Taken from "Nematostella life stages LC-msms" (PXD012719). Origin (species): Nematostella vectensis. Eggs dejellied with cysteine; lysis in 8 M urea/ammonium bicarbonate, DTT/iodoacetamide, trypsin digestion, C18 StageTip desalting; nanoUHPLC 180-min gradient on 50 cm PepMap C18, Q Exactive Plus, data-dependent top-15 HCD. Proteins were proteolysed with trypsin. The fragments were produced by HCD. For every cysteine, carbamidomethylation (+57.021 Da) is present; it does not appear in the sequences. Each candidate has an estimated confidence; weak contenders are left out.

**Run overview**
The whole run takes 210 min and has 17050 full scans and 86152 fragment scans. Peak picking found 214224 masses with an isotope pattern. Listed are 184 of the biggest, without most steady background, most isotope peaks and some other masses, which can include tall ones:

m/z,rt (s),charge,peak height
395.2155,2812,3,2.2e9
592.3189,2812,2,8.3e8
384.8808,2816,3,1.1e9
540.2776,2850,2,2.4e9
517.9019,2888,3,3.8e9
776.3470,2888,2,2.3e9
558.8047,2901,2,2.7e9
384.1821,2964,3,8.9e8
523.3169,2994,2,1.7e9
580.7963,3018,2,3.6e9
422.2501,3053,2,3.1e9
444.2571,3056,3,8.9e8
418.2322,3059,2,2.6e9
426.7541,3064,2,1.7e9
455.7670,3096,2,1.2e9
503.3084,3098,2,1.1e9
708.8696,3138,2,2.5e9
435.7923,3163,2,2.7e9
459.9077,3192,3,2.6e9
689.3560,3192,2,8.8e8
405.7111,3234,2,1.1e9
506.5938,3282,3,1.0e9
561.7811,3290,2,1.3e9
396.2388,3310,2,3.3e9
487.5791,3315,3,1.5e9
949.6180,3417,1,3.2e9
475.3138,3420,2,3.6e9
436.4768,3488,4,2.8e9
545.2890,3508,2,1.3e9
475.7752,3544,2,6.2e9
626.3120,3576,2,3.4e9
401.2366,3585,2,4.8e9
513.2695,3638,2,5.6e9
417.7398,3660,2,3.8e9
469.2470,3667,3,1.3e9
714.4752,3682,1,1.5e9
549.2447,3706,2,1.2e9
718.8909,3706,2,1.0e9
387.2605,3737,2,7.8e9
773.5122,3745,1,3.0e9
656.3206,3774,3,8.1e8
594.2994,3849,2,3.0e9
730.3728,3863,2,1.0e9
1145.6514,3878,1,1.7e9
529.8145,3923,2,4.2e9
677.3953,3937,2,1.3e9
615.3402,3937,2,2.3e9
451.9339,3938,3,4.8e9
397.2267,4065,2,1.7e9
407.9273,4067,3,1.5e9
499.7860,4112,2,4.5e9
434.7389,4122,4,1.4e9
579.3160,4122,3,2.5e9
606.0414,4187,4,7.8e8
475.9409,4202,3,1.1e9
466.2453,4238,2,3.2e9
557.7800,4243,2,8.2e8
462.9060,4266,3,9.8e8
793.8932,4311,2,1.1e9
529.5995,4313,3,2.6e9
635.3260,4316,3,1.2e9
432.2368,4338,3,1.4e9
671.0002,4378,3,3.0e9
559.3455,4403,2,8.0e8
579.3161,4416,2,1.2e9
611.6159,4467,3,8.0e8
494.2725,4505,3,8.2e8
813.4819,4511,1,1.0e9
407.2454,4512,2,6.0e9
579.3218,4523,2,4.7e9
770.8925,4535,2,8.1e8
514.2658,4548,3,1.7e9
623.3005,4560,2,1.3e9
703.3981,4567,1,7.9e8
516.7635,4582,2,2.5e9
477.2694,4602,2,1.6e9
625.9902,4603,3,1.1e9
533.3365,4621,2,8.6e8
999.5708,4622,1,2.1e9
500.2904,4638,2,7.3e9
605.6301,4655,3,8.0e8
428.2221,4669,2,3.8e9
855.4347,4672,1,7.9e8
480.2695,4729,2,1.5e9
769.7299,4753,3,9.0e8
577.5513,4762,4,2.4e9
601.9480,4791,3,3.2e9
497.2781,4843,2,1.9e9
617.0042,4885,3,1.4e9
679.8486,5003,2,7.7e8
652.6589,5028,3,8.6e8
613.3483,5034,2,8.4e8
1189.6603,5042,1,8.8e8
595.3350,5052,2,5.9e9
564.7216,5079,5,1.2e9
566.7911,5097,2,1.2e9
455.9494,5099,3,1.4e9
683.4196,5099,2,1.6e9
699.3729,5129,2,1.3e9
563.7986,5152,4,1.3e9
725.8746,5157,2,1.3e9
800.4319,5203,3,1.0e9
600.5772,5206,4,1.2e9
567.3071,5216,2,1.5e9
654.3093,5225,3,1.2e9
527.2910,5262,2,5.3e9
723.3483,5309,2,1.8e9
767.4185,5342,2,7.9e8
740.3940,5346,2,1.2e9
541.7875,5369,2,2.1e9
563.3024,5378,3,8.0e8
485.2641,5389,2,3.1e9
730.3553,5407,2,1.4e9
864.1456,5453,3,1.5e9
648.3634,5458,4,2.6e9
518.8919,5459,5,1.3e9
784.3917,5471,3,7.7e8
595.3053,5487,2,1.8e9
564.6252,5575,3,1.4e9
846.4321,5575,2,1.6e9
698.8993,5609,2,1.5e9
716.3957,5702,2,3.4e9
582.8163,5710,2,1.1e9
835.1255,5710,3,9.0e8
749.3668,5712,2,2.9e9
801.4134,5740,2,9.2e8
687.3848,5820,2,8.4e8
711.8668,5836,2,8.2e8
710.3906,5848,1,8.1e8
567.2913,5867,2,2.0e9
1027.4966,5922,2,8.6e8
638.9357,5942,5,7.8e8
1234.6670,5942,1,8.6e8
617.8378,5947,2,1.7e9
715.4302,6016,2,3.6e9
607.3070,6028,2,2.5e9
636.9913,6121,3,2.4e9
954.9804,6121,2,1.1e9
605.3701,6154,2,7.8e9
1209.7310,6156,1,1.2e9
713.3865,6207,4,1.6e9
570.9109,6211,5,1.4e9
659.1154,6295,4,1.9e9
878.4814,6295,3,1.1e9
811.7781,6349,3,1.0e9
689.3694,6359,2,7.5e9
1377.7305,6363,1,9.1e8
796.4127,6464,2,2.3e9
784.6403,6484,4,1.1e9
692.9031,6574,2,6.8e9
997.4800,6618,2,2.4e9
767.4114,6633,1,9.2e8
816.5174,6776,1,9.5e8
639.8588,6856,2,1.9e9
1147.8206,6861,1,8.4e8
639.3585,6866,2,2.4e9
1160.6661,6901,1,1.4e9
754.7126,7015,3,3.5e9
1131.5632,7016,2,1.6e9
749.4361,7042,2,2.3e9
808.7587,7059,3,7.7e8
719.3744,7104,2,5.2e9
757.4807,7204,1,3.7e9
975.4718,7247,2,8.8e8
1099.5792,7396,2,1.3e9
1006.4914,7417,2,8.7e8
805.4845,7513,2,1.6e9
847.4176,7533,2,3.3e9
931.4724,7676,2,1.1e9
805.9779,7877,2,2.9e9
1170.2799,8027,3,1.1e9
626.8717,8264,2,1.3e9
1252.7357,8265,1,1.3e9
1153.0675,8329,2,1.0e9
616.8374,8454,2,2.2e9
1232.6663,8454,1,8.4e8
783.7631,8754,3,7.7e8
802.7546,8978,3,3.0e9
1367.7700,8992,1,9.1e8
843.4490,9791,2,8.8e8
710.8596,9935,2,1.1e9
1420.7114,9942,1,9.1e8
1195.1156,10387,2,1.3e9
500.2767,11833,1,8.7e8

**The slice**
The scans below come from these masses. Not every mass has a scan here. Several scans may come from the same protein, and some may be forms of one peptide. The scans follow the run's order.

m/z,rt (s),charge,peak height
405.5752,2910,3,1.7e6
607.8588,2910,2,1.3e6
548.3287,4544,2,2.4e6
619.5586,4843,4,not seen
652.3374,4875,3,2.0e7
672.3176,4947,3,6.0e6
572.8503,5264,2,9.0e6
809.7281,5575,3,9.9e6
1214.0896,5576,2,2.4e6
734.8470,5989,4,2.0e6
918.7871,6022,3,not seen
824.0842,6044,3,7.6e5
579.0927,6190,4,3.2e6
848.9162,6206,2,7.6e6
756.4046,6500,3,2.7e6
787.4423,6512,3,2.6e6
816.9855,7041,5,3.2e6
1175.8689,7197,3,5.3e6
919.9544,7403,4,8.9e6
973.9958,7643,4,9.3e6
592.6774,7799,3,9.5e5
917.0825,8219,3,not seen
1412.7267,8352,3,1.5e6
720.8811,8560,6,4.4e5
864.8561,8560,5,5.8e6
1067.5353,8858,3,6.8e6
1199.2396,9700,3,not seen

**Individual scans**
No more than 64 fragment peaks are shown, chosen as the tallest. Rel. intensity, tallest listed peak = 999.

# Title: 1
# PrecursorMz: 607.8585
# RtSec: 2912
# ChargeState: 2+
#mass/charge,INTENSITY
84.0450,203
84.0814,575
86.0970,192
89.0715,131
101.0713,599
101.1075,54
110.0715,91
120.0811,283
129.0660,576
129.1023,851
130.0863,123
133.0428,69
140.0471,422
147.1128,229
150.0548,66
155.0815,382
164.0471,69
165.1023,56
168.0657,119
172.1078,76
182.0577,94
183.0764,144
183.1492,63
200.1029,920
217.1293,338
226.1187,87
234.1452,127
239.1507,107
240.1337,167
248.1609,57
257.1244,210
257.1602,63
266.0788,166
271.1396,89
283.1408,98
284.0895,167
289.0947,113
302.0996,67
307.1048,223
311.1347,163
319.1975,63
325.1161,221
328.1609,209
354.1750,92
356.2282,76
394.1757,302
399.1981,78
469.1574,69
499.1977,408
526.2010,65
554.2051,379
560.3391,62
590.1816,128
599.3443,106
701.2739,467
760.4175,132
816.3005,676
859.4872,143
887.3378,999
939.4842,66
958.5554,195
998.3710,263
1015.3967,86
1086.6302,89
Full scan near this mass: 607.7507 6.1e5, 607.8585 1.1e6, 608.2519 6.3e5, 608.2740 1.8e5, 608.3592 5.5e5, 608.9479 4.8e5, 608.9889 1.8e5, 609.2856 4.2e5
Proposed sequence: KQVVAELQATK - 0.90
From: Glucosidase 2 subunit beta (NEMVEDRAFT_v1g245724, A7SJQ2)
Ion assignments: {"129.1023": "y1-H2O", "101.0713": "immonium Q", "84.0814": "immonium K-NH3", "147.1128": "y1", "84.0450": "immonium E-H2O", "958.5554": "y9", "86.0970": "immonium L/I", "240.1337": "b2-NH3", "859.4872": "y8", "760.4175": "y7", "130.0863": "y1-NH3", "239.1507": "b2-H2O", "599.3443": "p-NH3++", "356.2282": "b3", "257.1602": "b2", "319.1975": "y3", "560.3391": "y5", "248.1609": "y2", "101.1075": "a1"}

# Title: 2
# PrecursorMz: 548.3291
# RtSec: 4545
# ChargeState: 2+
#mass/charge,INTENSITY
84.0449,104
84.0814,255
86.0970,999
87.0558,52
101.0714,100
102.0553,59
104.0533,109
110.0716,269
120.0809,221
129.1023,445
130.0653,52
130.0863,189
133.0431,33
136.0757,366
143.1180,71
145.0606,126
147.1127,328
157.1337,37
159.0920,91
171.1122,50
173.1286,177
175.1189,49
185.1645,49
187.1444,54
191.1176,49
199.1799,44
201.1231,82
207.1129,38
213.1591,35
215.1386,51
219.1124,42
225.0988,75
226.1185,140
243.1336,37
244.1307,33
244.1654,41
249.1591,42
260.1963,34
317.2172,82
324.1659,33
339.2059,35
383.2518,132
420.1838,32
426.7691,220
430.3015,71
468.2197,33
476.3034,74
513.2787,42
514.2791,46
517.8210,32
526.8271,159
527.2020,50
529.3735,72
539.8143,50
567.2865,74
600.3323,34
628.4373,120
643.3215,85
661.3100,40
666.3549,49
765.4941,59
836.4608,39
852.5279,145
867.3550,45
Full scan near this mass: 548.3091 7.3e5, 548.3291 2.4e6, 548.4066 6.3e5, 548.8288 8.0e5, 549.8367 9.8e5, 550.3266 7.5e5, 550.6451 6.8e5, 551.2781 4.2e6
Proposed sequence: [Carbamyl]-TVSHVVIGLK - 0.90
From: RuvB-like helicase (NEMVEDRAFT_v1g186514, A7S760)
Ion assignments: {"86.0970": "immonium L/I", "129.1023": "y1-H2O", "147.1127": "y1", "110.0716": "immonium H", "84.0814": "immonium K-NH3", "426.7691": "y8++", "130.0863": "y1-NH3", "852.5279": "y8", "226.1185": "b2-H2O", "383.2518": "y7++", "145.0606": "b1", "628.4373": "y6", "317.2172": "y3", "225.0988": "internal SH", "476.3034": "y9++", "567.2865": "b5", "529.3735": "y5", "430.3015": "y4", "143.1180": "internal IG-CO", "765.4941": "y7", "171.1122": "internal IG", "539.8143": "p-NH3++", "666.3549": "b6", "185.1645": "internal VI-CO", "836.4608": "b8", "213.1591": "internal VI", "260.1963": "y2", "244.1307": "b2", "324.1659": "internal VSH", "468.2197": "b4"}

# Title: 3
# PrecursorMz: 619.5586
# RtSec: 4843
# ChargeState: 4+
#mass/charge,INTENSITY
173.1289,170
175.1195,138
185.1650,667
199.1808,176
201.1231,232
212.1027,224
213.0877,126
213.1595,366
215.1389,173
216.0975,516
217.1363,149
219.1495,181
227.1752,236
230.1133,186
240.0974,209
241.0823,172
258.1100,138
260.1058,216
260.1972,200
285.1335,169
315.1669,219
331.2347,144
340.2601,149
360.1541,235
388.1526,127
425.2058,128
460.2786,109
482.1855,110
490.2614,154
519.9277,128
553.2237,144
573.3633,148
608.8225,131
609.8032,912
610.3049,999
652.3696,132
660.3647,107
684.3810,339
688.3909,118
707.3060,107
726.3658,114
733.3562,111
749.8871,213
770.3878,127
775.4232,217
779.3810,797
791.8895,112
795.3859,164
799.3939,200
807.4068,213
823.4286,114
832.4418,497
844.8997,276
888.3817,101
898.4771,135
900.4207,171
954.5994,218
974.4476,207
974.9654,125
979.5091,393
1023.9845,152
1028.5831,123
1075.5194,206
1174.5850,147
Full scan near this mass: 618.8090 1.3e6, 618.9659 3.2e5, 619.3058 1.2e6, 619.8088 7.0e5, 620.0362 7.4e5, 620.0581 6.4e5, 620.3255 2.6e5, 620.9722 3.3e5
Proposed sequence: VLSQVMQMPEDHQALDKVYDK via the M+1 peak - 0.90
From: Uncharacterized protein (NEMVEDRAFT_v1g105041, A7S559)
Ion assignments: {"779.3810": "y13++", "185.1650": "a2", "213.1595": "b2", "844.8997": "y14++", "315.1669": "internal SQV", "974.4476": "y16++", "900.4207": "b8-NH3", "1023.9845": "y17++", "652.3696": "y5", "608.8225": "y10++", "519.9277": "y13+++", "425.2058": "y3", "770.3878": "y13-H2O++"}

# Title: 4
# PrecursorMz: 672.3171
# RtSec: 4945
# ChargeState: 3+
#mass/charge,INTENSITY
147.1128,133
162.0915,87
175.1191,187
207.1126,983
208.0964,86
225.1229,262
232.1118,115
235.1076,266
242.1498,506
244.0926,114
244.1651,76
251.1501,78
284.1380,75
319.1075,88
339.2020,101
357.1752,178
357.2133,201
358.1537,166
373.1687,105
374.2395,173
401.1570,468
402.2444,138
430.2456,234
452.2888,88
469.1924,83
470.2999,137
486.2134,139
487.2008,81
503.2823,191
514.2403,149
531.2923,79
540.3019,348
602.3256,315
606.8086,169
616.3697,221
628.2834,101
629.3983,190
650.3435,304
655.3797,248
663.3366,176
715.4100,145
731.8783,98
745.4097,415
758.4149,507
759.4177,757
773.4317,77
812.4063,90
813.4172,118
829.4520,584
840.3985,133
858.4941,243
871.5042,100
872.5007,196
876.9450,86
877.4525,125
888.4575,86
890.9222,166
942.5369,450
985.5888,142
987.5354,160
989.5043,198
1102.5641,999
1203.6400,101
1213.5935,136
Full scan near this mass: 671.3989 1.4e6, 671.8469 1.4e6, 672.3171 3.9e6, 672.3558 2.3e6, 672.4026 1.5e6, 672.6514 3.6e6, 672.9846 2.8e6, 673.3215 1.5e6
Proposed sequence: SFTGCMQTLTDSQKPWK - 0.99
From: Uncharacterized protein (NEMVEDRAFT_v1g105041, A7S559)
Ion assignments: {"207.1126": "a2", "602.3256": "y10++", "235.1076": "b2", "430.2456": "y3", "989.5043": "y8", "890.9222": "y15++", "840.3985": "y14++", "147.1128": "y1", "1203.6400": "y10", "731.8783": "y12++", "319.1075": "internal TGC", "888.4575": "y7", "773.4317": "y6"}
Looks chimeric with: IGSVIIPGSTQLR, 2+, precursor 670.90. Ions: y1 175.1191, b4 357.2133, b5 470.2999, y7 758.4149, y8 871.5042

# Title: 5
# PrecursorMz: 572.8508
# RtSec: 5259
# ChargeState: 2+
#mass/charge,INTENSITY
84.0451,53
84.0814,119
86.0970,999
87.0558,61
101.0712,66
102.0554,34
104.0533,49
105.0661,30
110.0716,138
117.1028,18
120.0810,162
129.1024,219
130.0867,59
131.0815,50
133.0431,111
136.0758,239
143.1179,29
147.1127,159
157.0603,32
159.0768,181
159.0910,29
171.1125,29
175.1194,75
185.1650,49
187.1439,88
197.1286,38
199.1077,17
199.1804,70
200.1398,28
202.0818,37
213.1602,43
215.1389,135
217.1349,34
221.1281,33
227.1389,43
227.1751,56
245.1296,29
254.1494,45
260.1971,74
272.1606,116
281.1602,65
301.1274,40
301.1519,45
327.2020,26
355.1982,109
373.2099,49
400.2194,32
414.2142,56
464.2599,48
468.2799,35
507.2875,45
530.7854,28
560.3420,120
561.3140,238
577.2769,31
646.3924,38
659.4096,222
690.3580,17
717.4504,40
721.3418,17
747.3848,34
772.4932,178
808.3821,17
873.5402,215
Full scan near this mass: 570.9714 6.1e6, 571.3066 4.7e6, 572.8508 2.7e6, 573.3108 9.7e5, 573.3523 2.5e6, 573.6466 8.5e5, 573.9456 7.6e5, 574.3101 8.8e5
Proposed sequence: TGLTLVSNVIK - 0.99
From: Glycerol-3-phosphate dehydrogenase [NAD(+)] (NEMVEDRAFT_v1g211642, A7SFV6)
Ion assignments: {"86.0970": "immonium L/I", "659.4096": "y6", "129.1024": "y1-H2O", "873.5402": "y8", "159.0768": "b2", "772.4932": "y7", "147.1127": "y1", "215.1389": "internal LT", "560.3420": "y5", "84.0814": "immonium K-NH3", "272.1606": "b3", "355.1982": "b4-H2O", "187.1439": "internal LT-CO", "260.1971": "y2", "87.0558": "immonium N", "130.0867": "y1-NH3", "131.0815": "a2", "373.2099": "b4", "185.1650": "internal LV-CO", "301.1519": "internal VSN", "254.1494": "b3-H2O", "213.1602": "internal LV", "197.1286": "internal LT-H2O", "202.0818": "internal SN", "468.2799": "b5-H2O", "400.2194": "internal VSNV", "143.1179": "internal GL-CO", "171.1125": "internal GL", "327.2020": "internal NVI"}

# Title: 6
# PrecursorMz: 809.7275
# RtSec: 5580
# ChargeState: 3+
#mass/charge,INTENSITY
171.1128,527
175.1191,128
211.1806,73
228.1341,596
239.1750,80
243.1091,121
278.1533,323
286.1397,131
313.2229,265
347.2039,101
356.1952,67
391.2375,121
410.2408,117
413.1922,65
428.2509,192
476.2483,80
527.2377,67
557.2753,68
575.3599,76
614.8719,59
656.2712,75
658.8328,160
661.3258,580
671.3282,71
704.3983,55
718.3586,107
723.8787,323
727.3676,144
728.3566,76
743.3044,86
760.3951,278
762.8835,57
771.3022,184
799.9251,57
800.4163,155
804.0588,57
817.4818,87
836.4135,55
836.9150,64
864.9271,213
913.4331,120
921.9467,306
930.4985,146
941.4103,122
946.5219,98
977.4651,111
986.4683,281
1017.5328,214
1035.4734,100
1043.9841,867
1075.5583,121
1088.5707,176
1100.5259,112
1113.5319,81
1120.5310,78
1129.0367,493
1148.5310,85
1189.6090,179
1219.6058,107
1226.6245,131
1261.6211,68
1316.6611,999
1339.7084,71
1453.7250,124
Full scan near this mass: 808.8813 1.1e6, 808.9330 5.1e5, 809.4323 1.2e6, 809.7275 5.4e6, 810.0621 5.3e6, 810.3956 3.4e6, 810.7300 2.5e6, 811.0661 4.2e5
Proposed sequence: GLGLDENGFAHPMASGLVGQETAR - 0.99
From: RuvB-like helicase (NEMVEDRAFT_v1g186514, A7S760)
Ion assignments: {"1316.6611": "y13", "1043.9841": "y20++", "228.1341": "b3", "661.3258": "y6", "171.1128": "b2", "1129.0367": "y22++", "921.9467": "y18++", "986.4683": "y19++", "760.3951": "y7", "1017.5328": "y10", "864.9271": "y17++", "1088.5707": "y11", "658.8328": "y13++", "930.4985": "y9", "727.3676": "y14++", "286.1397": "internal GLD", "175.1191": "y1", "1453.7250": "y14", "913.4331": "y18-NH3++", "1100.5259": "y21++", "977.4651": "y19-H2O++", "718.3586": "y14-H2O++", "1219.6058": "y12", "347.2039": "y3", "1035.4734": "y20-NH3++", "476.2483": "y4", "1120.5310": "y22-NH3++", "557.2753": "internal PMASGL", "413.1922": "internal GFAH", "836.9150": "y16++ M+1", "762.8835": "y15++", "804.0588": "p-NH3+++", "836.4135": "y16++"}

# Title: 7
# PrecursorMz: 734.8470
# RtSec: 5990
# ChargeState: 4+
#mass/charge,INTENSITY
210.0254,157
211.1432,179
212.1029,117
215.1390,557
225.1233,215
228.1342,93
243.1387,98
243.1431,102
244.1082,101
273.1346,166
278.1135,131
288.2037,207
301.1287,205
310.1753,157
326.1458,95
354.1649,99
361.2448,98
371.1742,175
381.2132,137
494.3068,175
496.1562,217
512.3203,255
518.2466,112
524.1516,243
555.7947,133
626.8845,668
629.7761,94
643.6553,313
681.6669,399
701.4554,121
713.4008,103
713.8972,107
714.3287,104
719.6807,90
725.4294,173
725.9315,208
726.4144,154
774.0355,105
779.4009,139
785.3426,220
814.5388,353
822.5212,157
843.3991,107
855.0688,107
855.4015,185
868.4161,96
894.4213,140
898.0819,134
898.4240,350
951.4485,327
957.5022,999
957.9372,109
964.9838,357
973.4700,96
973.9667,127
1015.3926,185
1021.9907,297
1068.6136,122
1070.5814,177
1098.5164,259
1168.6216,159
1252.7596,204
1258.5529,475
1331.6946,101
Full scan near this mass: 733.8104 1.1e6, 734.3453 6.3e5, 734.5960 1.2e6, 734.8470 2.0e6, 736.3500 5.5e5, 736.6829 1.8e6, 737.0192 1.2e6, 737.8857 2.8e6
Proposed sequence: ELEGWYNPPKEIQDEAHIASMDAYK via the M+2 peak - 0.85
From: acetate--CoA ligase (NEMVEDRAFT_v1g184779, A7S2B4)
Ion assignments: {"215.1390": "a2", "681.6669": "y18+++", "898.4240": "y23+++ M+1", "1021.9907": "y18++", "785.3426": "y7", "225.1233": "b2-H2O", "855.4015": "y22+++ M+1", "310.1753": "y2", "381.2132": "y3", "898.0819": "y23+++", "973.9667": "y17++ M+1", "518.2466": "y9++", "855.0688": "y22+++", "774.0355": "y20+++", "354.1649": "b3-H2O", "973.4700": "y17++", "719.6807": "y19+++"}

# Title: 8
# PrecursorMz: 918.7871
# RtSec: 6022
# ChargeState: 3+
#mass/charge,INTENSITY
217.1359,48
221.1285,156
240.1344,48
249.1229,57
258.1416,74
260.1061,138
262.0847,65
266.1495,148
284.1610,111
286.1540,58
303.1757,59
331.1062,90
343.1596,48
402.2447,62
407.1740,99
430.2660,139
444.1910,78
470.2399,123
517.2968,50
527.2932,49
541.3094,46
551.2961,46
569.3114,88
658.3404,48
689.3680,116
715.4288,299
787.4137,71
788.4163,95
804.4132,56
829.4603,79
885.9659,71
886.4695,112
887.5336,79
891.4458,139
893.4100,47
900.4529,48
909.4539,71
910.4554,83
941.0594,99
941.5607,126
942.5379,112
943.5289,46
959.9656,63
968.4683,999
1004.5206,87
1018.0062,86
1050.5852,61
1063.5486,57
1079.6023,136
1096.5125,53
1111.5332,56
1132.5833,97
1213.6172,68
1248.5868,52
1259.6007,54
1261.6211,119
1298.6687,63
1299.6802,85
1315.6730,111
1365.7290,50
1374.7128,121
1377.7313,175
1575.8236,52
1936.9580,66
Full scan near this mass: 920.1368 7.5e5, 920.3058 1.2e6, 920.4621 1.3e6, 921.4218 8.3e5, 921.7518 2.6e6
Proposed sequence: TFPSVWVPPGGHLESGETLNQACLR via the M+2 peak - 0.60
From: m7GpppN-mRNA hydrolase NUDT17 (NEMVEDRAFT_v1g129748, A7SSD4), if the peptide is right
Ion assignments: {"968.4683": "y18++", "221.1285": "a2", "266.1495": "internal PSV-H2O", "470.2399": "internal PSVW", "284.1610": "internal PSV", "569.3114": "internal PSVWV", "1018.0062": "y19++", "959.9656": "y18-NH3++", "249.1229": "b2", "1248.5868": "y11"}

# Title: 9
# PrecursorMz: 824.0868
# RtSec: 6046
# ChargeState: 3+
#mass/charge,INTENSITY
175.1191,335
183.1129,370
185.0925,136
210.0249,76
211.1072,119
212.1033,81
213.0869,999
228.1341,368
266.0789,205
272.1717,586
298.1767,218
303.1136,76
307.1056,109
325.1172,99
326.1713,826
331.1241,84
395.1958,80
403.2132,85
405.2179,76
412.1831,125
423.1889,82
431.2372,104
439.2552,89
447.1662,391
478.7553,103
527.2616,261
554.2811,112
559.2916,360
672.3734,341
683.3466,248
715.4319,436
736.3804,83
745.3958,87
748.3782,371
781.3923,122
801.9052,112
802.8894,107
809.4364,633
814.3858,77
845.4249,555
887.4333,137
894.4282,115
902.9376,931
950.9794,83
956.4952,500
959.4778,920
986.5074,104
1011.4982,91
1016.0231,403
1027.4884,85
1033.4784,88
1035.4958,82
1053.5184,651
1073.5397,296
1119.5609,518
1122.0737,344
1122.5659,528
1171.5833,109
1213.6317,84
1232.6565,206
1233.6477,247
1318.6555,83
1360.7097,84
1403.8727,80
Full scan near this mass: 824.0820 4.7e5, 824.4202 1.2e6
Proposed sequence: LNPDILDSNQQLYFHLQQQR - 0.99
From: Glucose-induced degradation protein 8 homolog (v1g247787, A7SWD3)
Ion assignments: {"213.0869": "internal PD", "902.9376": "y14++", "959.4778": "y15++", "326.1713": "internal PDI", "809.4364": "y6", "845.4249": "y13++", "1122.5659": "y18++ M+1", "1119.5609": "y8", "956.4952": "y7", "1016.0231": "y16++", "748.3782": "y18+++", "228.1341": "b2", "559.2916": "y4", "1122.0737": "y18++", "672.3734": "y5", "175.1191": "y1", "1073.5397": "y17++", "1232.6565": "y9", "185.0925": "internal PD-CO", "211.1072": "b2-NH3", "894.4282": "y14-NH3++", "554.2811": "internal PDILD", "801.9052": "y12++", "431.2372": "y3", "478.7553": "y7++", "1011.4982": "b17-H2O++", "439.2552": "internal PDIL", "1360.7097": "y10", "950.9794": "y15-NH3++", "736.3804": "y11-NH3++", "423.1889": "b4-NH3", "212.1033": "internal NP", "405.2179": "y6++"}

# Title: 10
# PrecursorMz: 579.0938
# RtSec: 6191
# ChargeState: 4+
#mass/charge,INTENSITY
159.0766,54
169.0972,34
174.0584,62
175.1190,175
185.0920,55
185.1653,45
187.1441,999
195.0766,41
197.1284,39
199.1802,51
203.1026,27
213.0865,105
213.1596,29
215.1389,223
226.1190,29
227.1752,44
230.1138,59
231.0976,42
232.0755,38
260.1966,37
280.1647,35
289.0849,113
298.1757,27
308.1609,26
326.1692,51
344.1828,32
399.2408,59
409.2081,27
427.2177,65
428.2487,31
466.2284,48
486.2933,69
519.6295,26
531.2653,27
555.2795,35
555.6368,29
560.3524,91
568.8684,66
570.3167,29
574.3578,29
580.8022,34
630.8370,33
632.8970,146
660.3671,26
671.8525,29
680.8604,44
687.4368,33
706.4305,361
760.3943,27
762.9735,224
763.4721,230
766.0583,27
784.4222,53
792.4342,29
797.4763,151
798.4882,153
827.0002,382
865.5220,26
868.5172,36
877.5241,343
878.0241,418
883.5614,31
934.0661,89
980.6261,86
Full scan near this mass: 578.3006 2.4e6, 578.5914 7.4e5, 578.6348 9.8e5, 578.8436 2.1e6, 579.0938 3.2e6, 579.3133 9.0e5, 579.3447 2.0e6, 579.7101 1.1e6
Proposed sequence: TIETLTGALFQRPPLISAVKR via the M+2 peak - 0.99
From: DKC1 protein (NEMVEDRAFT_v1g92827, A7RTE5)
Ion assignments: {"187.1441": "a2", "878.0241": "y16++ M+1", "827.0002": "y15++", "706.4305": "y12++", "877.5241": "y16++", "763.4721": "y13++ M+1", "762.9735": "y13++", "215.1389": "b2", "175.1190": "y1", "798.4882": "y14++", "632.8970": "y11++", "213.0865": "internal ET-H2O", "560.3524": "y5", "934.0661": "y17++", "980.6261": "y9", "568.8684": "y10++", "427.2177": "b4-H2O", "230.1138": "internal TGA", "159.0766": "internal TG", "199.1802": "internal LI-CO", "326.1692": "b3-H2O", "227.1752": "internal LI", "231.0976": "internal ET", "197.1284": "b2-H2O", "868.5172": "y16-H2O++", "344.1828": "b3", "203.1026": "internal ET-CO"}

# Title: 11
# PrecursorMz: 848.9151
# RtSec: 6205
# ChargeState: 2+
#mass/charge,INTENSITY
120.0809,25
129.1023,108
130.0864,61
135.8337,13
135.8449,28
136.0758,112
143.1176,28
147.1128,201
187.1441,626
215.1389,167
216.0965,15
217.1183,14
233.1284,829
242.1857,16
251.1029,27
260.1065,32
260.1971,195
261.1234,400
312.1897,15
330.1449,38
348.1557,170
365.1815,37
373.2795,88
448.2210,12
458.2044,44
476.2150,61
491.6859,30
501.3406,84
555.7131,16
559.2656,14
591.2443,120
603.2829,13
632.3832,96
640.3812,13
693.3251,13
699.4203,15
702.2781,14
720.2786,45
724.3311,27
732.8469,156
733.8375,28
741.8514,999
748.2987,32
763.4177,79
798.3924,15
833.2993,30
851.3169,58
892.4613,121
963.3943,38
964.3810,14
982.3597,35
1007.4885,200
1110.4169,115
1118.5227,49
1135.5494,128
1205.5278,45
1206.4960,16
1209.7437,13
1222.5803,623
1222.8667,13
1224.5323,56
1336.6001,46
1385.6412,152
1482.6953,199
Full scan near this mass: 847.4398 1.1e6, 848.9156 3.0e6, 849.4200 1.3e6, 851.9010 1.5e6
Proposed sequence: TLPYSQDEMMQIIK - 0.99
From: RuvB-like helicase (NEMVEDRAFT_v1g186514, A7S760)
Ion assignments: {"741.8514": "y12++", "233.1284": "internal PY-CO", "187.1441": "a2", "1222.5803": "y10", "261.1234": "internal PY", "147.1128": "y1", "1007.4885": "y8", "1482.6953": "y12", "260.1971": "y2", "348.1557": "internal PYS", "215.1389": "b2", "732.8469": "y12-H2O++", "1385.6412": "y11", "1135.5494": "y9", "892.4613": "y7", "591.2443": "internal PYSQD", "136.0758": "immonium Y", "129.1023": "y1-H2O", "632.3832": "y5", "373.2795": "y3", "501.3406": "y4", "763.4177": "y6", "130.0864": "y1-NH3", "476.2150": "internal PYSQ", "1118.5227": "y9-NH3", "720.2786": "internal PYSQDE", "330.1449": "internal PYS-H2O", "260.1065": "internal MQ", "251.1029": "internal YS", "242.1857": "y2-H2O", "312.1897": "b3", "798.3924": "y13++", "216.0965": "internal SQ", "693.3251": "y11++", "603.2829": "y10-NH3++"}

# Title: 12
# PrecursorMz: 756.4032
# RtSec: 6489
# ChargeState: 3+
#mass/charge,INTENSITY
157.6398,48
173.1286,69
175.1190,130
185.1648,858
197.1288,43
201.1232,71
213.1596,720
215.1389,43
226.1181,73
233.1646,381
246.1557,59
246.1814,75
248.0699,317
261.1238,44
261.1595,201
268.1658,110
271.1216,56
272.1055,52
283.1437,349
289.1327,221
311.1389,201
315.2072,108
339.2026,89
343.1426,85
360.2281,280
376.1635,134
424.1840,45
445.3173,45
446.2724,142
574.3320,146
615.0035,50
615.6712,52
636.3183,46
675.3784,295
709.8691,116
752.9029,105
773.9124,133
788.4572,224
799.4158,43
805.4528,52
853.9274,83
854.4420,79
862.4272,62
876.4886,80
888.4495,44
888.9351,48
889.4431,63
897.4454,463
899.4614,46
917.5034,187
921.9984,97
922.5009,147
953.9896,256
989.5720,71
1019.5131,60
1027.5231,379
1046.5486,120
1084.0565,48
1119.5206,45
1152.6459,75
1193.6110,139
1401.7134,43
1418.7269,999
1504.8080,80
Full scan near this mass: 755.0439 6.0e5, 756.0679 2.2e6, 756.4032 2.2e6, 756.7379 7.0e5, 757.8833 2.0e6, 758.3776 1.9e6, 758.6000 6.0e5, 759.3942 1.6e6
Proposed sequence: VLFISCKPQFEELTQSLAR via the M+1 peak - 0.99
From: Small ribosomal subunit protein uS2m (NEMVEDRAFT_v1g2729, A7SZR8)
Ion assignments: {"1418.7269": "y12", "185.1648": "a2", "213.1596": "b2", "897.4454": "y15++", "233.1646": "internal LF-CO", "1027.5231": "y17++", "248.0699": "internal SC", "675.3784": "y6", "360.2281": "b3", "953.9896": "y16++", "788.4572": "y7", "289.1327": "internal CK", "261.1595": "internal LF", "917.5034": "y8", "574.3320": "y5", "446.2724": "y4", "1193.6110": "y10", "376.1635": "internal SCK", "773.9124": "y13++", "175.1190": "y1", "1046.5486": "y9", "709.8691": "y12++", "853.9274": "y14++", "226.1181": "internal PQ", "201.1232": "internal IS", "173.1286": "internal IS-CO", "889.4431": "y15-NH3++ M+1", "246.1557": "y2", "1084.0565": "y18++", "888.9351": "y15-NH3++", "197.1288": "internal LT-H2O", "215.1389": "internal LT"}

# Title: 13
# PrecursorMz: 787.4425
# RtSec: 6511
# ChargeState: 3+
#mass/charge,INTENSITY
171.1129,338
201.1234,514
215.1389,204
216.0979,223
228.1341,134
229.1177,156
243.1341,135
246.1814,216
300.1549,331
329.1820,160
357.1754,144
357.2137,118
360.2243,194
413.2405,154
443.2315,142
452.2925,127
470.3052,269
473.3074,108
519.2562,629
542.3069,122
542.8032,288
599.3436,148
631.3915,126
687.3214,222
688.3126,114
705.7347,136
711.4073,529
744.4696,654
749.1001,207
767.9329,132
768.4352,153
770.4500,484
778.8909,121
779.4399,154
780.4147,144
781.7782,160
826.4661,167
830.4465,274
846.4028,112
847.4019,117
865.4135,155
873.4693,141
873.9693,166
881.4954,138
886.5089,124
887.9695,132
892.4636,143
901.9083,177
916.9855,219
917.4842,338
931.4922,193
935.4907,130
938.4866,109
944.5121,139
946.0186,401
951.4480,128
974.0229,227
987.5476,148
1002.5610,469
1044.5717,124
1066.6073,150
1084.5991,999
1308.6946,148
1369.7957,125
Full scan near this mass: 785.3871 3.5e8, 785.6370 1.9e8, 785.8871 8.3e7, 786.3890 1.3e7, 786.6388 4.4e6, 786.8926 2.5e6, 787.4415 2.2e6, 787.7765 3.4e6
Proposed sequence: DLKLENILLSHPTGNELLNVK - 0.99
From: non-specific serine/threonine protein kinase (NEMVEDRAFT_v1g106290, A7S6E0)
Ion assignments: {"1084.5991": "y10", "711.4073": "y19+++", "201.1234": "a2", "1002.5610": "y18++", "946.0186": "y17++", "542.8032": "y10++", "246.1814": "y2", "749.1001": "y20+++", "360.2243": "y3", "826.4661": "b7", "229.1177": "b2", "768.4352": "y14++ M+1", "1066.6073": "y19++", "1308.6946": "y12", "599.3436": "b5", "987.5476": "y9", "357.1754": "internal LEN", "944.5121": "b17++", "881.4954": "y16++", "887.9695": "b16++", "767.9329": "y14++", "357.2137": "b3", "473.3074": "y4"}

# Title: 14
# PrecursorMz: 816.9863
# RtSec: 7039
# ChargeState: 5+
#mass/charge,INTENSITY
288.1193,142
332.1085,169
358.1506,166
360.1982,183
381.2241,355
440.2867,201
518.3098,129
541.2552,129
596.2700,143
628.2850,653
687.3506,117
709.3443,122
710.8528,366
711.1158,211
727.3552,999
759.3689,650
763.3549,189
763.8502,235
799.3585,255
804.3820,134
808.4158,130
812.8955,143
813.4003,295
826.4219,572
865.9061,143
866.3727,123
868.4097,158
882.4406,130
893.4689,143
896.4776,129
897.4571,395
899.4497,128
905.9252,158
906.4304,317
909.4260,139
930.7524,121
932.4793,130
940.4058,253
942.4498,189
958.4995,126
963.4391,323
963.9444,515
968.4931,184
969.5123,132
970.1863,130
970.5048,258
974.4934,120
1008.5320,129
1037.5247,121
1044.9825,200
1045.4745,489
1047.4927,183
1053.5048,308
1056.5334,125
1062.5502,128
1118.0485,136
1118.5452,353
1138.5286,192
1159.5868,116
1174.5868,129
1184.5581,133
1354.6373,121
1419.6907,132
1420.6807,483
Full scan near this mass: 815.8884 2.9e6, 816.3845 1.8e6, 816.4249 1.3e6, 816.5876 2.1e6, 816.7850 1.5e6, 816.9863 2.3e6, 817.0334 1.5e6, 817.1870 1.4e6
Proposed sequence: TDDCMNVSGHLLSTAQIESALVEHDAVSEAAVVSCPHK via the M+3 peak - 0.70 or TDDCMN[Deamidated]VSGHLLSTAQIESALVEHDAVSEAAVVSCPHK via the M+2 peak - 0.15
A deamidated peptide is hard to tell from a heavier isotope of the unmodified one.
From: acetate--CoA ligase (NEMVEDRAFT_v1g184779, A7S2B4)
Ion assignments, assuming the first: {"727.3552": "y6", "628.2850": "y5", "826.4219": "y7", "897.4571": "y8", "381.2241": "y3", "1118.5452": "y21++ M+1", "1053.5048": "y20++", "968.4931": "y9", "332.1085": "b3", "868.4097": "y16++", "288.1193": "internal ESA", "909.4260": "y17-NH3++", "1118.0485": "y21++", "1184.5581": "y11", "808.4158": "y7-H2O", "1174.5868": "y22++", "541.2552": "y4", "709.3443": "y6-H2O", "974.4934": "y18++"}

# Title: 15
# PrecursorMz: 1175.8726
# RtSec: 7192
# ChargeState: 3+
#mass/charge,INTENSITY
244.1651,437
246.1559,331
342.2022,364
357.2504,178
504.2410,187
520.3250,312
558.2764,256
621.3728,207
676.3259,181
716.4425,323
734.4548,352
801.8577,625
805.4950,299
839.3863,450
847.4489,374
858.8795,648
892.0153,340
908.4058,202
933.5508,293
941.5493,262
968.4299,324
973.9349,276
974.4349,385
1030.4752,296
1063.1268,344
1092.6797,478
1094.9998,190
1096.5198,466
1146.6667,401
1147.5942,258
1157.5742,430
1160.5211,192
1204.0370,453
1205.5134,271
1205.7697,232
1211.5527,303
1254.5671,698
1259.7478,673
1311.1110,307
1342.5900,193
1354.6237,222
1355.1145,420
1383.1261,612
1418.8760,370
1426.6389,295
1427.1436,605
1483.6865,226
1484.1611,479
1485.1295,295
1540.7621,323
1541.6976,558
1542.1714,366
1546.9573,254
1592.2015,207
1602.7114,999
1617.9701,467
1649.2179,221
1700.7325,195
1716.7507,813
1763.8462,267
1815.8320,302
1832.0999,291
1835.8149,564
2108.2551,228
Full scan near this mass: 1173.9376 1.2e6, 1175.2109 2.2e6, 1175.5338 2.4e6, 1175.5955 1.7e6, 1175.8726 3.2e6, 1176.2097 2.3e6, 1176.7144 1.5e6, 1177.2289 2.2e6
Proposed sequence: LLDTDNSGSLTSMELMVNPYMDKEYTAEEAR via the M+2 peak - 0.95
From: Glucosidase 2 subunit beta (NEMVEDRAFT_v1g245724, A7SJQ2)
Ion assignments: {"1602.7114": "y13", "1716.7507": "y14", "1254.5671": "y21++", "858.8795": "y14++", "801.8577": "y13++", "1383.1261": "y24++", "1427.1436": "y25++ M+1", "1096.5198": "y9", "1204.0370": "y20++", "839.3863": "y7", "1355.1145": "y23++ M+1", "974.4349": "y16++ M+1", "342.2022": "b3", "246.1559": "y2", "968.4299": "y8", "1311.1110": "y22++", "1211.5527": "y10", "1815.8320": "y15", "1030.4752": "y17++", "1426.6389": "y25++", "973.9349": "y16++", "558.2764": "b5", "1354.6237": "y23++", "1649.2179": "y29++", "908.4058": "y15++", "1342.5900": "y11", "1160.5211": "y19++", "1094.9998": "y18++", "504.2410": "y4", "676.3259": "y6"}

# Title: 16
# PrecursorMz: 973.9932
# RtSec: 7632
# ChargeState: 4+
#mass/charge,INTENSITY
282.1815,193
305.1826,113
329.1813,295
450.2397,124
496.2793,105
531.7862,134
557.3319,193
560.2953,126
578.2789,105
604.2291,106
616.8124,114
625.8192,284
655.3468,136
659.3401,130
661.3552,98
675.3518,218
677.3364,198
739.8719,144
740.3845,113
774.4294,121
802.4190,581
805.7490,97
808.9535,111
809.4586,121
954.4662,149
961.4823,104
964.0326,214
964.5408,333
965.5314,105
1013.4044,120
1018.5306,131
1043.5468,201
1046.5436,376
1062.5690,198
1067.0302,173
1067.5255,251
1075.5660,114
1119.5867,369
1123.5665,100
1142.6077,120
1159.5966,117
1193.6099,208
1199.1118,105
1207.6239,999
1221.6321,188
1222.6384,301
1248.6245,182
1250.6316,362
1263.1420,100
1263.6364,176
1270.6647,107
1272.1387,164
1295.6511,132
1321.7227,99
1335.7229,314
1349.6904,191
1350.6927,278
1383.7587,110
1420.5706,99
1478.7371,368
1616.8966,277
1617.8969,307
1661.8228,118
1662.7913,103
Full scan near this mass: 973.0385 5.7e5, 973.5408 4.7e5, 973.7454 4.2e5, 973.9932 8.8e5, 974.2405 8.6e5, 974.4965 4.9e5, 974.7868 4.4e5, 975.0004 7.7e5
Proposed sequence: TRPGAATFPFFGVEPAIVDEKGNELEGPCEGFLVIK via the M+1 peak - 0.90
From: acetate--CoA ligase (NEMVEDRAFT_v1g184779, A7S2B4)
Ion assignments: {"1207.6239": "y22++", "802.4190": "b8", "1046.5436": "b10", "1119.5867": "y10", "1478.7371": "b14", "1250.6316": "b12", "1222.6384": "a12", "625.8192": "b12++", "1350.6927": "b13 M+1", "1067.5255": "y19++ M+1", "675.3518": "b13++", "1193.6099": "b11", "1062.5690": "y9", "282.1815": "internal PAI", "1349.6904": "b13", "1248.6245": "y11", "1263.6364": "y23-NH3++", "1067.0302": "y19++", "1272.1387": "y23++", "739.8719": "b14++", "655.3468": "b7", "531.7862": "y9++", "560.2953": "y10++", "450.2397": "b9++", "774.4294": "a8", "1661.8228": "y15", "616.8124": "b12-H2O++", "1199.1118": "y22-NH3++", "496.2793": "internal PAIVD", "1123.5665": "y20++", "1263.1420": "y23-H2O++"}

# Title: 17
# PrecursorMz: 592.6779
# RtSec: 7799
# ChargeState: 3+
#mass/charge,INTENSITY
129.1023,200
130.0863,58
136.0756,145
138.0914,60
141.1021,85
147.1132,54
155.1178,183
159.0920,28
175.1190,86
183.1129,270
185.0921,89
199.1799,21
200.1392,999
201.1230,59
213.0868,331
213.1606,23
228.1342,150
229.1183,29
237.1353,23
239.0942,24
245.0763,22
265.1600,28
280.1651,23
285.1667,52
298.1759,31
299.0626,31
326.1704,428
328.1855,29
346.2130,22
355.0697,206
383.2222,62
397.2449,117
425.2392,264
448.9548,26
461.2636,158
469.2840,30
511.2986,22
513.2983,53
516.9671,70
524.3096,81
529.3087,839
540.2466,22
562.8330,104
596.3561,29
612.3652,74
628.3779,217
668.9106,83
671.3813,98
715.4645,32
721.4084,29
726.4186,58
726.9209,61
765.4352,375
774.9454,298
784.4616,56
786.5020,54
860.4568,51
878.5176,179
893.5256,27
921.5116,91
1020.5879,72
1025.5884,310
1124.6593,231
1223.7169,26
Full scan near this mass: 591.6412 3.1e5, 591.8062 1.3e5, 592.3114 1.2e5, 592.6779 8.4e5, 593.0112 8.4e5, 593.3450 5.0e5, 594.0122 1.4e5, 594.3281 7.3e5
Proposed sequence: NLPDLVVFLHVPSLGR - 0.99
From: Small ribosomal subunit protein uS2m (NEMVEDRAFT_v1g2729, A7SZR8)
Ion assignments: {"200.1392": "a2", "529.3087": "y5", "326.1704": "internal LPD", "765.4352": "y7", "213.0868": "internal PD", "1025.5884": "y9", "774.9454": "y14++", "183.1129": "internal SL-H2O", "425.2392": "internal PDLV", "1124.6593": "y10", "628.3779": "y6", "878.5176": "y8", "228.1342": "b2", "397.2449": "internal VPSL", "562.8330": "y10++", "185.0921": "internal PS", "175.1190": "y1", "668.9106": "y12++", "524.3096": "internal PDLVV", "612.3652": "y11++", "516.9671": "y14+++", "383.2222": "y7++", "726.9209": "y13++ M+1", "201.1230": "internal SL", "726.4186": "y13++", "513.2983": "y9++", "298.1759": "internal PSL", "328.1855": "internal DLV", "229.1183": "internal DL", "265.1600": "y5++", "1223.7169": "y11", "280.1651": "internal PSL-H2O", "237.1353": "internal HV", "213.1606": "internal LV", "346.2130": "internal VVF", "511.2986": "y5-H2O"}

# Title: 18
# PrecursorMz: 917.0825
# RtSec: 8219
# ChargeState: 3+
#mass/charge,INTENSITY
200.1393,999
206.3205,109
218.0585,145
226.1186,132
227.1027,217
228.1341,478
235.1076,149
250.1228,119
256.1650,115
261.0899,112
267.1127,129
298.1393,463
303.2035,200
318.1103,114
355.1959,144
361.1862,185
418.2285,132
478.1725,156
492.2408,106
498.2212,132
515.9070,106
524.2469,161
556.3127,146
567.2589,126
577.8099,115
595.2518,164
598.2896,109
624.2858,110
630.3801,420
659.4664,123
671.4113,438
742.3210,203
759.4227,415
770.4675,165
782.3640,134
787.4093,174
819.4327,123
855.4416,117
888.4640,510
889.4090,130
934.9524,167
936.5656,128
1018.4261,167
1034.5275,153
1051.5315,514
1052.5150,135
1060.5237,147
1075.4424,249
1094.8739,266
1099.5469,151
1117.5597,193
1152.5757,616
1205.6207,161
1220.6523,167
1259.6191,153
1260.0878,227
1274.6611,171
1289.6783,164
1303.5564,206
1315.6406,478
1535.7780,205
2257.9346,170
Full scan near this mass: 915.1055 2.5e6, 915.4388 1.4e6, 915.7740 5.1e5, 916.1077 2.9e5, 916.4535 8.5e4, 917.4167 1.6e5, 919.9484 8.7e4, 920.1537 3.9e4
Proposed sequence: EHNDVFFEGVEMYTYEELVDGVK - 0.99
From: Glycerol-3-phosphate dehydrogenase [NAD(+)] (NEMVEDRAFT_v1g211642, A7SFV6)
Ion assignments: {"1152.5757": "y10", "1051.5315": "y9", "888.4640": "y8", "1315.6406": "y11", "630.3801": "y6", "759.4227": "y7", "1075.4424": "b9", "1303.5564": "b11", "742.3210": "b6", "303.2035": "y3", "1018.4261": "b8", "595.2518": "b5", "478.1725": "b4-H2O", "418.2285": "y4", "267.1127": "b2"}

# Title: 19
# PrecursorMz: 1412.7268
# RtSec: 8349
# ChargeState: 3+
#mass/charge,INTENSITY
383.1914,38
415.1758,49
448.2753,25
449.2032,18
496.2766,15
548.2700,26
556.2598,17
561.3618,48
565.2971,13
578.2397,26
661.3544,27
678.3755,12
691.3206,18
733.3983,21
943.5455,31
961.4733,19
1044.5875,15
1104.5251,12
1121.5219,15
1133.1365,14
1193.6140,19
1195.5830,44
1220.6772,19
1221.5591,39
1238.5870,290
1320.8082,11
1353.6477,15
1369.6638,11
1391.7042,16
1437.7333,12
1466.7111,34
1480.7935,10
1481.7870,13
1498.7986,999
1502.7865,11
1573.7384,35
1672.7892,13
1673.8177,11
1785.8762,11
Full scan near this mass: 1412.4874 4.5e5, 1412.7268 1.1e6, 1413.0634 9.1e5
Proposed sequence: VVNKYIDQGVAELVPGVLFVDEVHM[Oxidation]LDIECFTYLHR via the M+2 peak - 0.45 or VVNKYIDQGVAELVP[Oxidation]GVLFVDEVHMLDIECFTYLHR via the M+2 peak - 0.10
Localization is not certain.
From: RuvB-like helicase (NEMVEDRAFT_v1g186514, A7S760), if the peptide is right
Ion assignments, assuming the first: {"1498.7986": "b27++", "1238.5870": "y9", "1221.5591": "y9-NH3", "1466.7111": "y11", "1353.6477": "y10", "1785.8762": "y14-CH4SO"}

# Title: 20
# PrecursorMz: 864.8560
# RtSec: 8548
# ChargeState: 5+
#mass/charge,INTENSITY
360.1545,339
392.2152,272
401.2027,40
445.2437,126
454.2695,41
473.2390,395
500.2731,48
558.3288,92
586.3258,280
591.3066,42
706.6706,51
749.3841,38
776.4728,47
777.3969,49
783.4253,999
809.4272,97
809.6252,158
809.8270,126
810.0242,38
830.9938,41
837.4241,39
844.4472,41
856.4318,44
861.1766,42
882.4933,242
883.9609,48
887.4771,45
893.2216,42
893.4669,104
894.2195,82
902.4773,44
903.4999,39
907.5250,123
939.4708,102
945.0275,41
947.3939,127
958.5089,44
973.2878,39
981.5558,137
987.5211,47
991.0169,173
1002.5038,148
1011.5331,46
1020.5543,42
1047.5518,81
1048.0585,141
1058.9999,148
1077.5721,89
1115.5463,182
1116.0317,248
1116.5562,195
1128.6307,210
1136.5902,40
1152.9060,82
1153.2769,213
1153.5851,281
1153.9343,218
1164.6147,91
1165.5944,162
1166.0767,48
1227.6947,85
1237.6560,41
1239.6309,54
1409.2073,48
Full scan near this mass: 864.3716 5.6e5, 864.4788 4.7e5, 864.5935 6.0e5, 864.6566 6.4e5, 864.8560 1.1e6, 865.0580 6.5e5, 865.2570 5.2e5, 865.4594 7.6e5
Proposed sequence: YLPDFLIPENIHANPDVVECVKDADILVFVVPHQFVR via the M+2 peak - 0.55
From: Glycerol-3-phosphate dehydrogenase [NAD(+)] (NEMVEDRAFT_v1g211642, A7SFV6), if the peptide is right
Ion assignments: {"783.4253": "y6", "473.2390": "internal LPDF", "360.1545": "internal PDF", "586.3258": "internal PDFLI", "392.2152": "y6++", "882.4933": "y7", "1128.6307": "y9", "981.5558": "y8", "1077.5721": "y28+++", "1227.6947": "y10", "749.3841": "b6"}

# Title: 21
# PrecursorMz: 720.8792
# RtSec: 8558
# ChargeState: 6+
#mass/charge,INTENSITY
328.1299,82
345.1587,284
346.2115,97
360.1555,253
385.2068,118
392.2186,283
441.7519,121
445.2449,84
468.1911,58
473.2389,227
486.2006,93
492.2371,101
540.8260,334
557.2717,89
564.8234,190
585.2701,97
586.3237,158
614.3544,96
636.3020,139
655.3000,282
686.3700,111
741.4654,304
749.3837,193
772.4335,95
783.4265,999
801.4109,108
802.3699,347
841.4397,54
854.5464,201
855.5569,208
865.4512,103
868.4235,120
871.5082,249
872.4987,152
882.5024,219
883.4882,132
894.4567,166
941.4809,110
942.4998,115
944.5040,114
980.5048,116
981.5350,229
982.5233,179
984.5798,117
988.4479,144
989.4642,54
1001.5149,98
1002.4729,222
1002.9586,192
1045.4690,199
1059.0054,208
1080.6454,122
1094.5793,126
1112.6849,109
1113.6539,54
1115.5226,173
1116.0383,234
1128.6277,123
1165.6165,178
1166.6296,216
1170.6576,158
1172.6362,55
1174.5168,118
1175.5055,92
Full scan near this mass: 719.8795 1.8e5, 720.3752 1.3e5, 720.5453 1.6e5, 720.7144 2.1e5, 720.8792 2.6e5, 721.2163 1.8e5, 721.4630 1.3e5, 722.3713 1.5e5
Proposed sequence: YLPDFLIPENIHANPDVVECVKDADILVFVVPHQFVR via the M+2 peak - 0.50
From: Glycerol-3-phosphate dehydrogenase [NAD(+)] (NEMVEDRAFT_v1g211642, A7SFV6), if the peptide is right
Ion assignments: {"783.4265": "y6", "392.2186": "y6++", "360.1555": "internal PDF", "473.2389": "internal LPDF", "882.5024": "y7", "749.3837": "b6", "564.8234": "y9++", "586.3237": "internal PDFLI", "636.3020": "b5", "1128.6277": "y9", "441.7519": "y7++", "686.3700": "y5", "865.4512": "y7-NH3", "346.2115": "a3", "614.3544": "y10++"}

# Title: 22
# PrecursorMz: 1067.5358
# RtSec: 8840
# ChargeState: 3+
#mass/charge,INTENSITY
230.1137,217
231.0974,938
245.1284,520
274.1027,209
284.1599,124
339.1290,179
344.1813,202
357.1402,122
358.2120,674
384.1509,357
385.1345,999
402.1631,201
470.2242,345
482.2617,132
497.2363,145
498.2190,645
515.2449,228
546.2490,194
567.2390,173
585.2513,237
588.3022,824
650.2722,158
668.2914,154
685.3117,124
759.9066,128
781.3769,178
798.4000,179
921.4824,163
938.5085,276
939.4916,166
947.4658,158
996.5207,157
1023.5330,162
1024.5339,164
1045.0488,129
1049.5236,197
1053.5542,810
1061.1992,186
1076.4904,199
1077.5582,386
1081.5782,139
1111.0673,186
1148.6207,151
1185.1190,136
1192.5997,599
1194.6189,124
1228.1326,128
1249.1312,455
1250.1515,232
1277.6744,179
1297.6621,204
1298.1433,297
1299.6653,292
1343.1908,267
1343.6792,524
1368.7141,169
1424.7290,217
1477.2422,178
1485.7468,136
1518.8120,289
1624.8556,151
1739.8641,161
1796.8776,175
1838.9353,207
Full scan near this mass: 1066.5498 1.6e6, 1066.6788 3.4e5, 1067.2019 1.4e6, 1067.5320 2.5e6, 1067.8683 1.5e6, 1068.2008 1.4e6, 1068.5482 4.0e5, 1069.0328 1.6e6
Proposed sequence: QTGDLSTIYDPAVVDSLFEARPHVPFLPD via the M+1 peak - 0.99
From: acetate--CoA ligase (NEMVEDRAFT_v1g184779, A7S2B4)
Ion assignments: {"385.1345": "b4-NH3", "231.0974": "y2", "588.3022": "y5", "1053.5542": "y19++", "358.2120": "internal PFL", "498.2190": "b5-NH3", "1192.5997": "y21++", "245.1284": "internal PF", "1249.1312": "y22++", "384.1509": "b4-H2O", "1298.1433": "b24-NH3++", "1299.6653": "y23++", "1343.1908": "y24++", "585.2513": "b6-NH3", "515.2449": "b5", "230.1137": "b2", "1424.7290": "y12", "274.1027": "internal TGD", "1838.9353": "y16", "344.1813": "y3", "402.1631": "b4", "1076.4904": "b10-H2O", "1061.1992": "p-H2O+++", "1111.0673": "y20++", "1277.6744": "y11", "798.4000": "b8-H2O", "1477.2422": "y27-NH3++", "921.4824": "y8", "1739.8641": "y15", "996.5207": "y18-NH3++", "1624.8556": "y14", "1148.6207": "y10", "497.2363": "b5-H2O", "1485.7468": "y27++", "482.2617": "internal PAVVD", "1045.0488": "y19-NH3++", "685.3117": "b7-H2O"}

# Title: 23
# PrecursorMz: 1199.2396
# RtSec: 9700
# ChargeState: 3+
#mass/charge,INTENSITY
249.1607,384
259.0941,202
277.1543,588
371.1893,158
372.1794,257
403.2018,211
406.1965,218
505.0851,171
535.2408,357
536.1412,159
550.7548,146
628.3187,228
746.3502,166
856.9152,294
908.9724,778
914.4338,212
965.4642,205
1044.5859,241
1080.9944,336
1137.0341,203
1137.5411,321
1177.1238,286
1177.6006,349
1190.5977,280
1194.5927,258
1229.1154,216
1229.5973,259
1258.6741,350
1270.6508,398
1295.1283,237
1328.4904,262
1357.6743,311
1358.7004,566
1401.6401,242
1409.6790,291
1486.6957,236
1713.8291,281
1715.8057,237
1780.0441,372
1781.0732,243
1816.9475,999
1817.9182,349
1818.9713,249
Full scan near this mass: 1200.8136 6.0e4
Proposed sequence: YLEELEQTMALLAFDN[Deamidated]PEESPFGDLLHTSQR via the M+1 peak - 0.90
From: Glucose-induced degradation protein 8 homolog (v1g247787, A7SWD3)
Ion assignments: {"277.1543": "b2", "1270.6508": "y11", "249.1607": "a2", "535.2408": "b4", "1080.9944": "y19++", "1137.5411": "y20++", "1357.6743": "y12", "856.9152": "y15++", "1409.6790": "y25++", "1229.5973": "y22++", "372.1794": "internal LEE", "1295.1283": "y23++", "628.3187": "y5", "406.1965": "b3", "914.4338": "y16++", "371.1893": "internal LEQ"}

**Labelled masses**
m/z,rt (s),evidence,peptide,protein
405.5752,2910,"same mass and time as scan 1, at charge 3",KQVVAELQATK,Glucosidase 2 subunit beta (A7SJQ2)
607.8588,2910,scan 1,KQVVAELQATK,Glucosidase 2 subunit beta (A7SJQ2)
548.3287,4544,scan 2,[Carbamyl]-TVSHVVIGLK,RuvB-like helicase (A7S760)
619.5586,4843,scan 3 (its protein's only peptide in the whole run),VLSQVMQMPEDHQALDKVYDK via the M+1 peak,Uncharacterized protein (A7S559) (rests on one peptide)
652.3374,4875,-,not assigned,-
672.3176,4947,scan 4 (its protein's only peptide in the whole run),SFTGCMQTLTDSQKPWK,Uncharacterized protein (A7S559) (rests on one peptide)
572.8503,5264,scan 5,TGLTLVSNVIK,Glycerol-3-phosphate dehydrogenase [NAD(+)] (A7SFV6)
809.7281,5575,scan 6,GLGLDENGFAHPMASGLVGQETAR,RuvB-like helicase (A7S760)
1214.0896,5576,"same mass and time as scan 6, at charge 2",GLGLDENGFAHPMASGLVGQETAR,RuvB-like helicase (A7S760)
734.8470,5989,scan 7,ELEGWYNPPKEIQDEAHIASMDAYK via the M+2 peak,acetate--CoA ligase (A7S2B4)
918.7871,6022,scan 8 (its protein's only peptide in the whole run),TFPSVWVPPGGHLESGETLNQACLR via the M+2 peak (uncertain),"m7GpppN-mRNA hydrolase NUDT17 (A7SSD4), if the peptide is right (rests on one peptide)"
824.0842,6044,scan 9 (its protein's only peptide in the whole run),LNPDILDSNQQLYFHLQQQR,v1g247787 (rests on one peptide)
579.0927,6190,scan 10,TIETLTGALFQRPPLISAVKR via the M+2 peak,DKC1 protein (A7RTE5)
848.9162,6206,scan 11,TLPYSQDEMMQIIK,RuvB-like helicase (A7S760)
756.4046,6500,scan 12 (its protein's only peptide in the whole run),VLFISCKPQFEELTQSLAR via the M+1 peak,Small ribosomal subunit protein uS2m (A7SZR8) (rests on one peptide)
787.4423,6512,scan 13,DLKLENILLSHPTGNELLNVK,non-specific serine/threonine protein kinase (A7S6E0)
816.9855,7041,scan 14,TDDCMNVSGHLLSTAQIESALVEHDAVSEAAVVSCPHK via the M+3 peak (uncertain),acetate--CoA ligase (A7S2B4)
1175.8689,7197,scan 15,LLDTDNSGSLTSMELMVNPYMDKEYTAEEAR via the M+2 peak,Glucosidase 2 subunit beta (A7SJQ2)
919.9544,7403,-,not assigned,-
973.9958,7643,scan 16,TRPGAATFPFFGVEPAIVDEKGNELEGPCEGFLVIK via the M+1 peak,acetate--CoA ligase (A7S2B4)
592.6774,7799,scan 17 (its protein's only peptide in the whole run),NLPDLVVFLHVPSLGR,Small ribosomal subunit protein uS2m (A7SZR8) (rests on one peptide)
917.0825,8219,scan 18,EHNDVFFEGVEMYTYEELVDGVK,Glycerol-3-phosphate dehydrogenase [NAD(+)] (A7SFV6)
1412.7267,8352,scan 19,VVNKYIDQGVAELVPGVLFVDEVHM[Oxidation]LDIECFTYLHR via the M+2 peak (only a guess),"RuvB-like helicase (A7S760), if the peptide is right"
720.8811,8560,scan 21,YLPDFLIPENIHANPDVVECVKDADILVFVVPHQFVR via the M+2 peak (uncertain),"Glycerol-3-phosphate dehydrogenase [NAD(+)] (A7SFV6), if the peptide is right"
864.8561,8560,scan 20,YLPDFLIPENIHANPDVVECVKDADILVFVVPHQFVR via the M+2 peak (uncertain),"Glycerol-3-phosphate dehydrogenase [NAD(+)] (A7SFV6), if the peptide is right"
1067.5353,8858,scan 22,QTGDLSTIYDPAVVDSLFEARPHVPFLPD via the M+1 peak,acetate--CoA ligase (A7S2B4)
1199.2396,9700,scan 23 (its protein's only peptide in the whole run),YLEELEQTMALLAFDN[Deamidated]PEESPFGDLLHTSQR via the M+1 peak,v1g247787 (rests on one peptide)

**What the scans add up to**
- Scans 1 and 15: 2 peptides of Glucosidase 2 subunit beta (NEMVEDRAFT_v1g245724, A7SJQ2). These scans cover residues 179-189 and 229-259 of its 532 residues.
- Scans 2, 6 and 11: 3 peptides of RuvB-like helicase (NEMVEDRAFT_v1g186514, A7S760). These scans cover residues 23-46, 153-162 and 362-375 of its 455 residues. Scan 19 may belong here too.
- Scans 3 and 4: 2 peptides of Uncharacterized protein (NEMVEDRAFT_v1g105041, A7S559). These scans cover residues 77-93 and 110-130 of its 341 residues.
- Scans 5 and 18: 2 peptides of Glycerol-3-phosphate dehydrogenase [NAD(+)] (NEMVEDRAFT_v1g211642, A7SFV6). These scans cover residues 31-53 and 131-141 of its 322 residues. Scans 20 and 21 may belong here too.
- Scans 7, 14, 16 and 22: 4 peptides of acetate--CoA ligase (NEMVEDRAFT_v1g184779, A7S2B4). These scans cover residues 10-34, 470-505, 554-591 and 662-690 of its 690 residues.
- Scans 9 and 23: 2 peptides of Glucose-induced degradation protein 8 homolog (v1g247787, A7SWD3). These scans cover residues 86-105 and 136-166 of its 225 residues.
- Scans 12 and 17: 2 peptides of Small ribosomal subunit protein uS2m (NEMVEDRAFT_v1g2729, A7SZR8). These scans cover residues 76-94 and 121-136 of its 196 residues.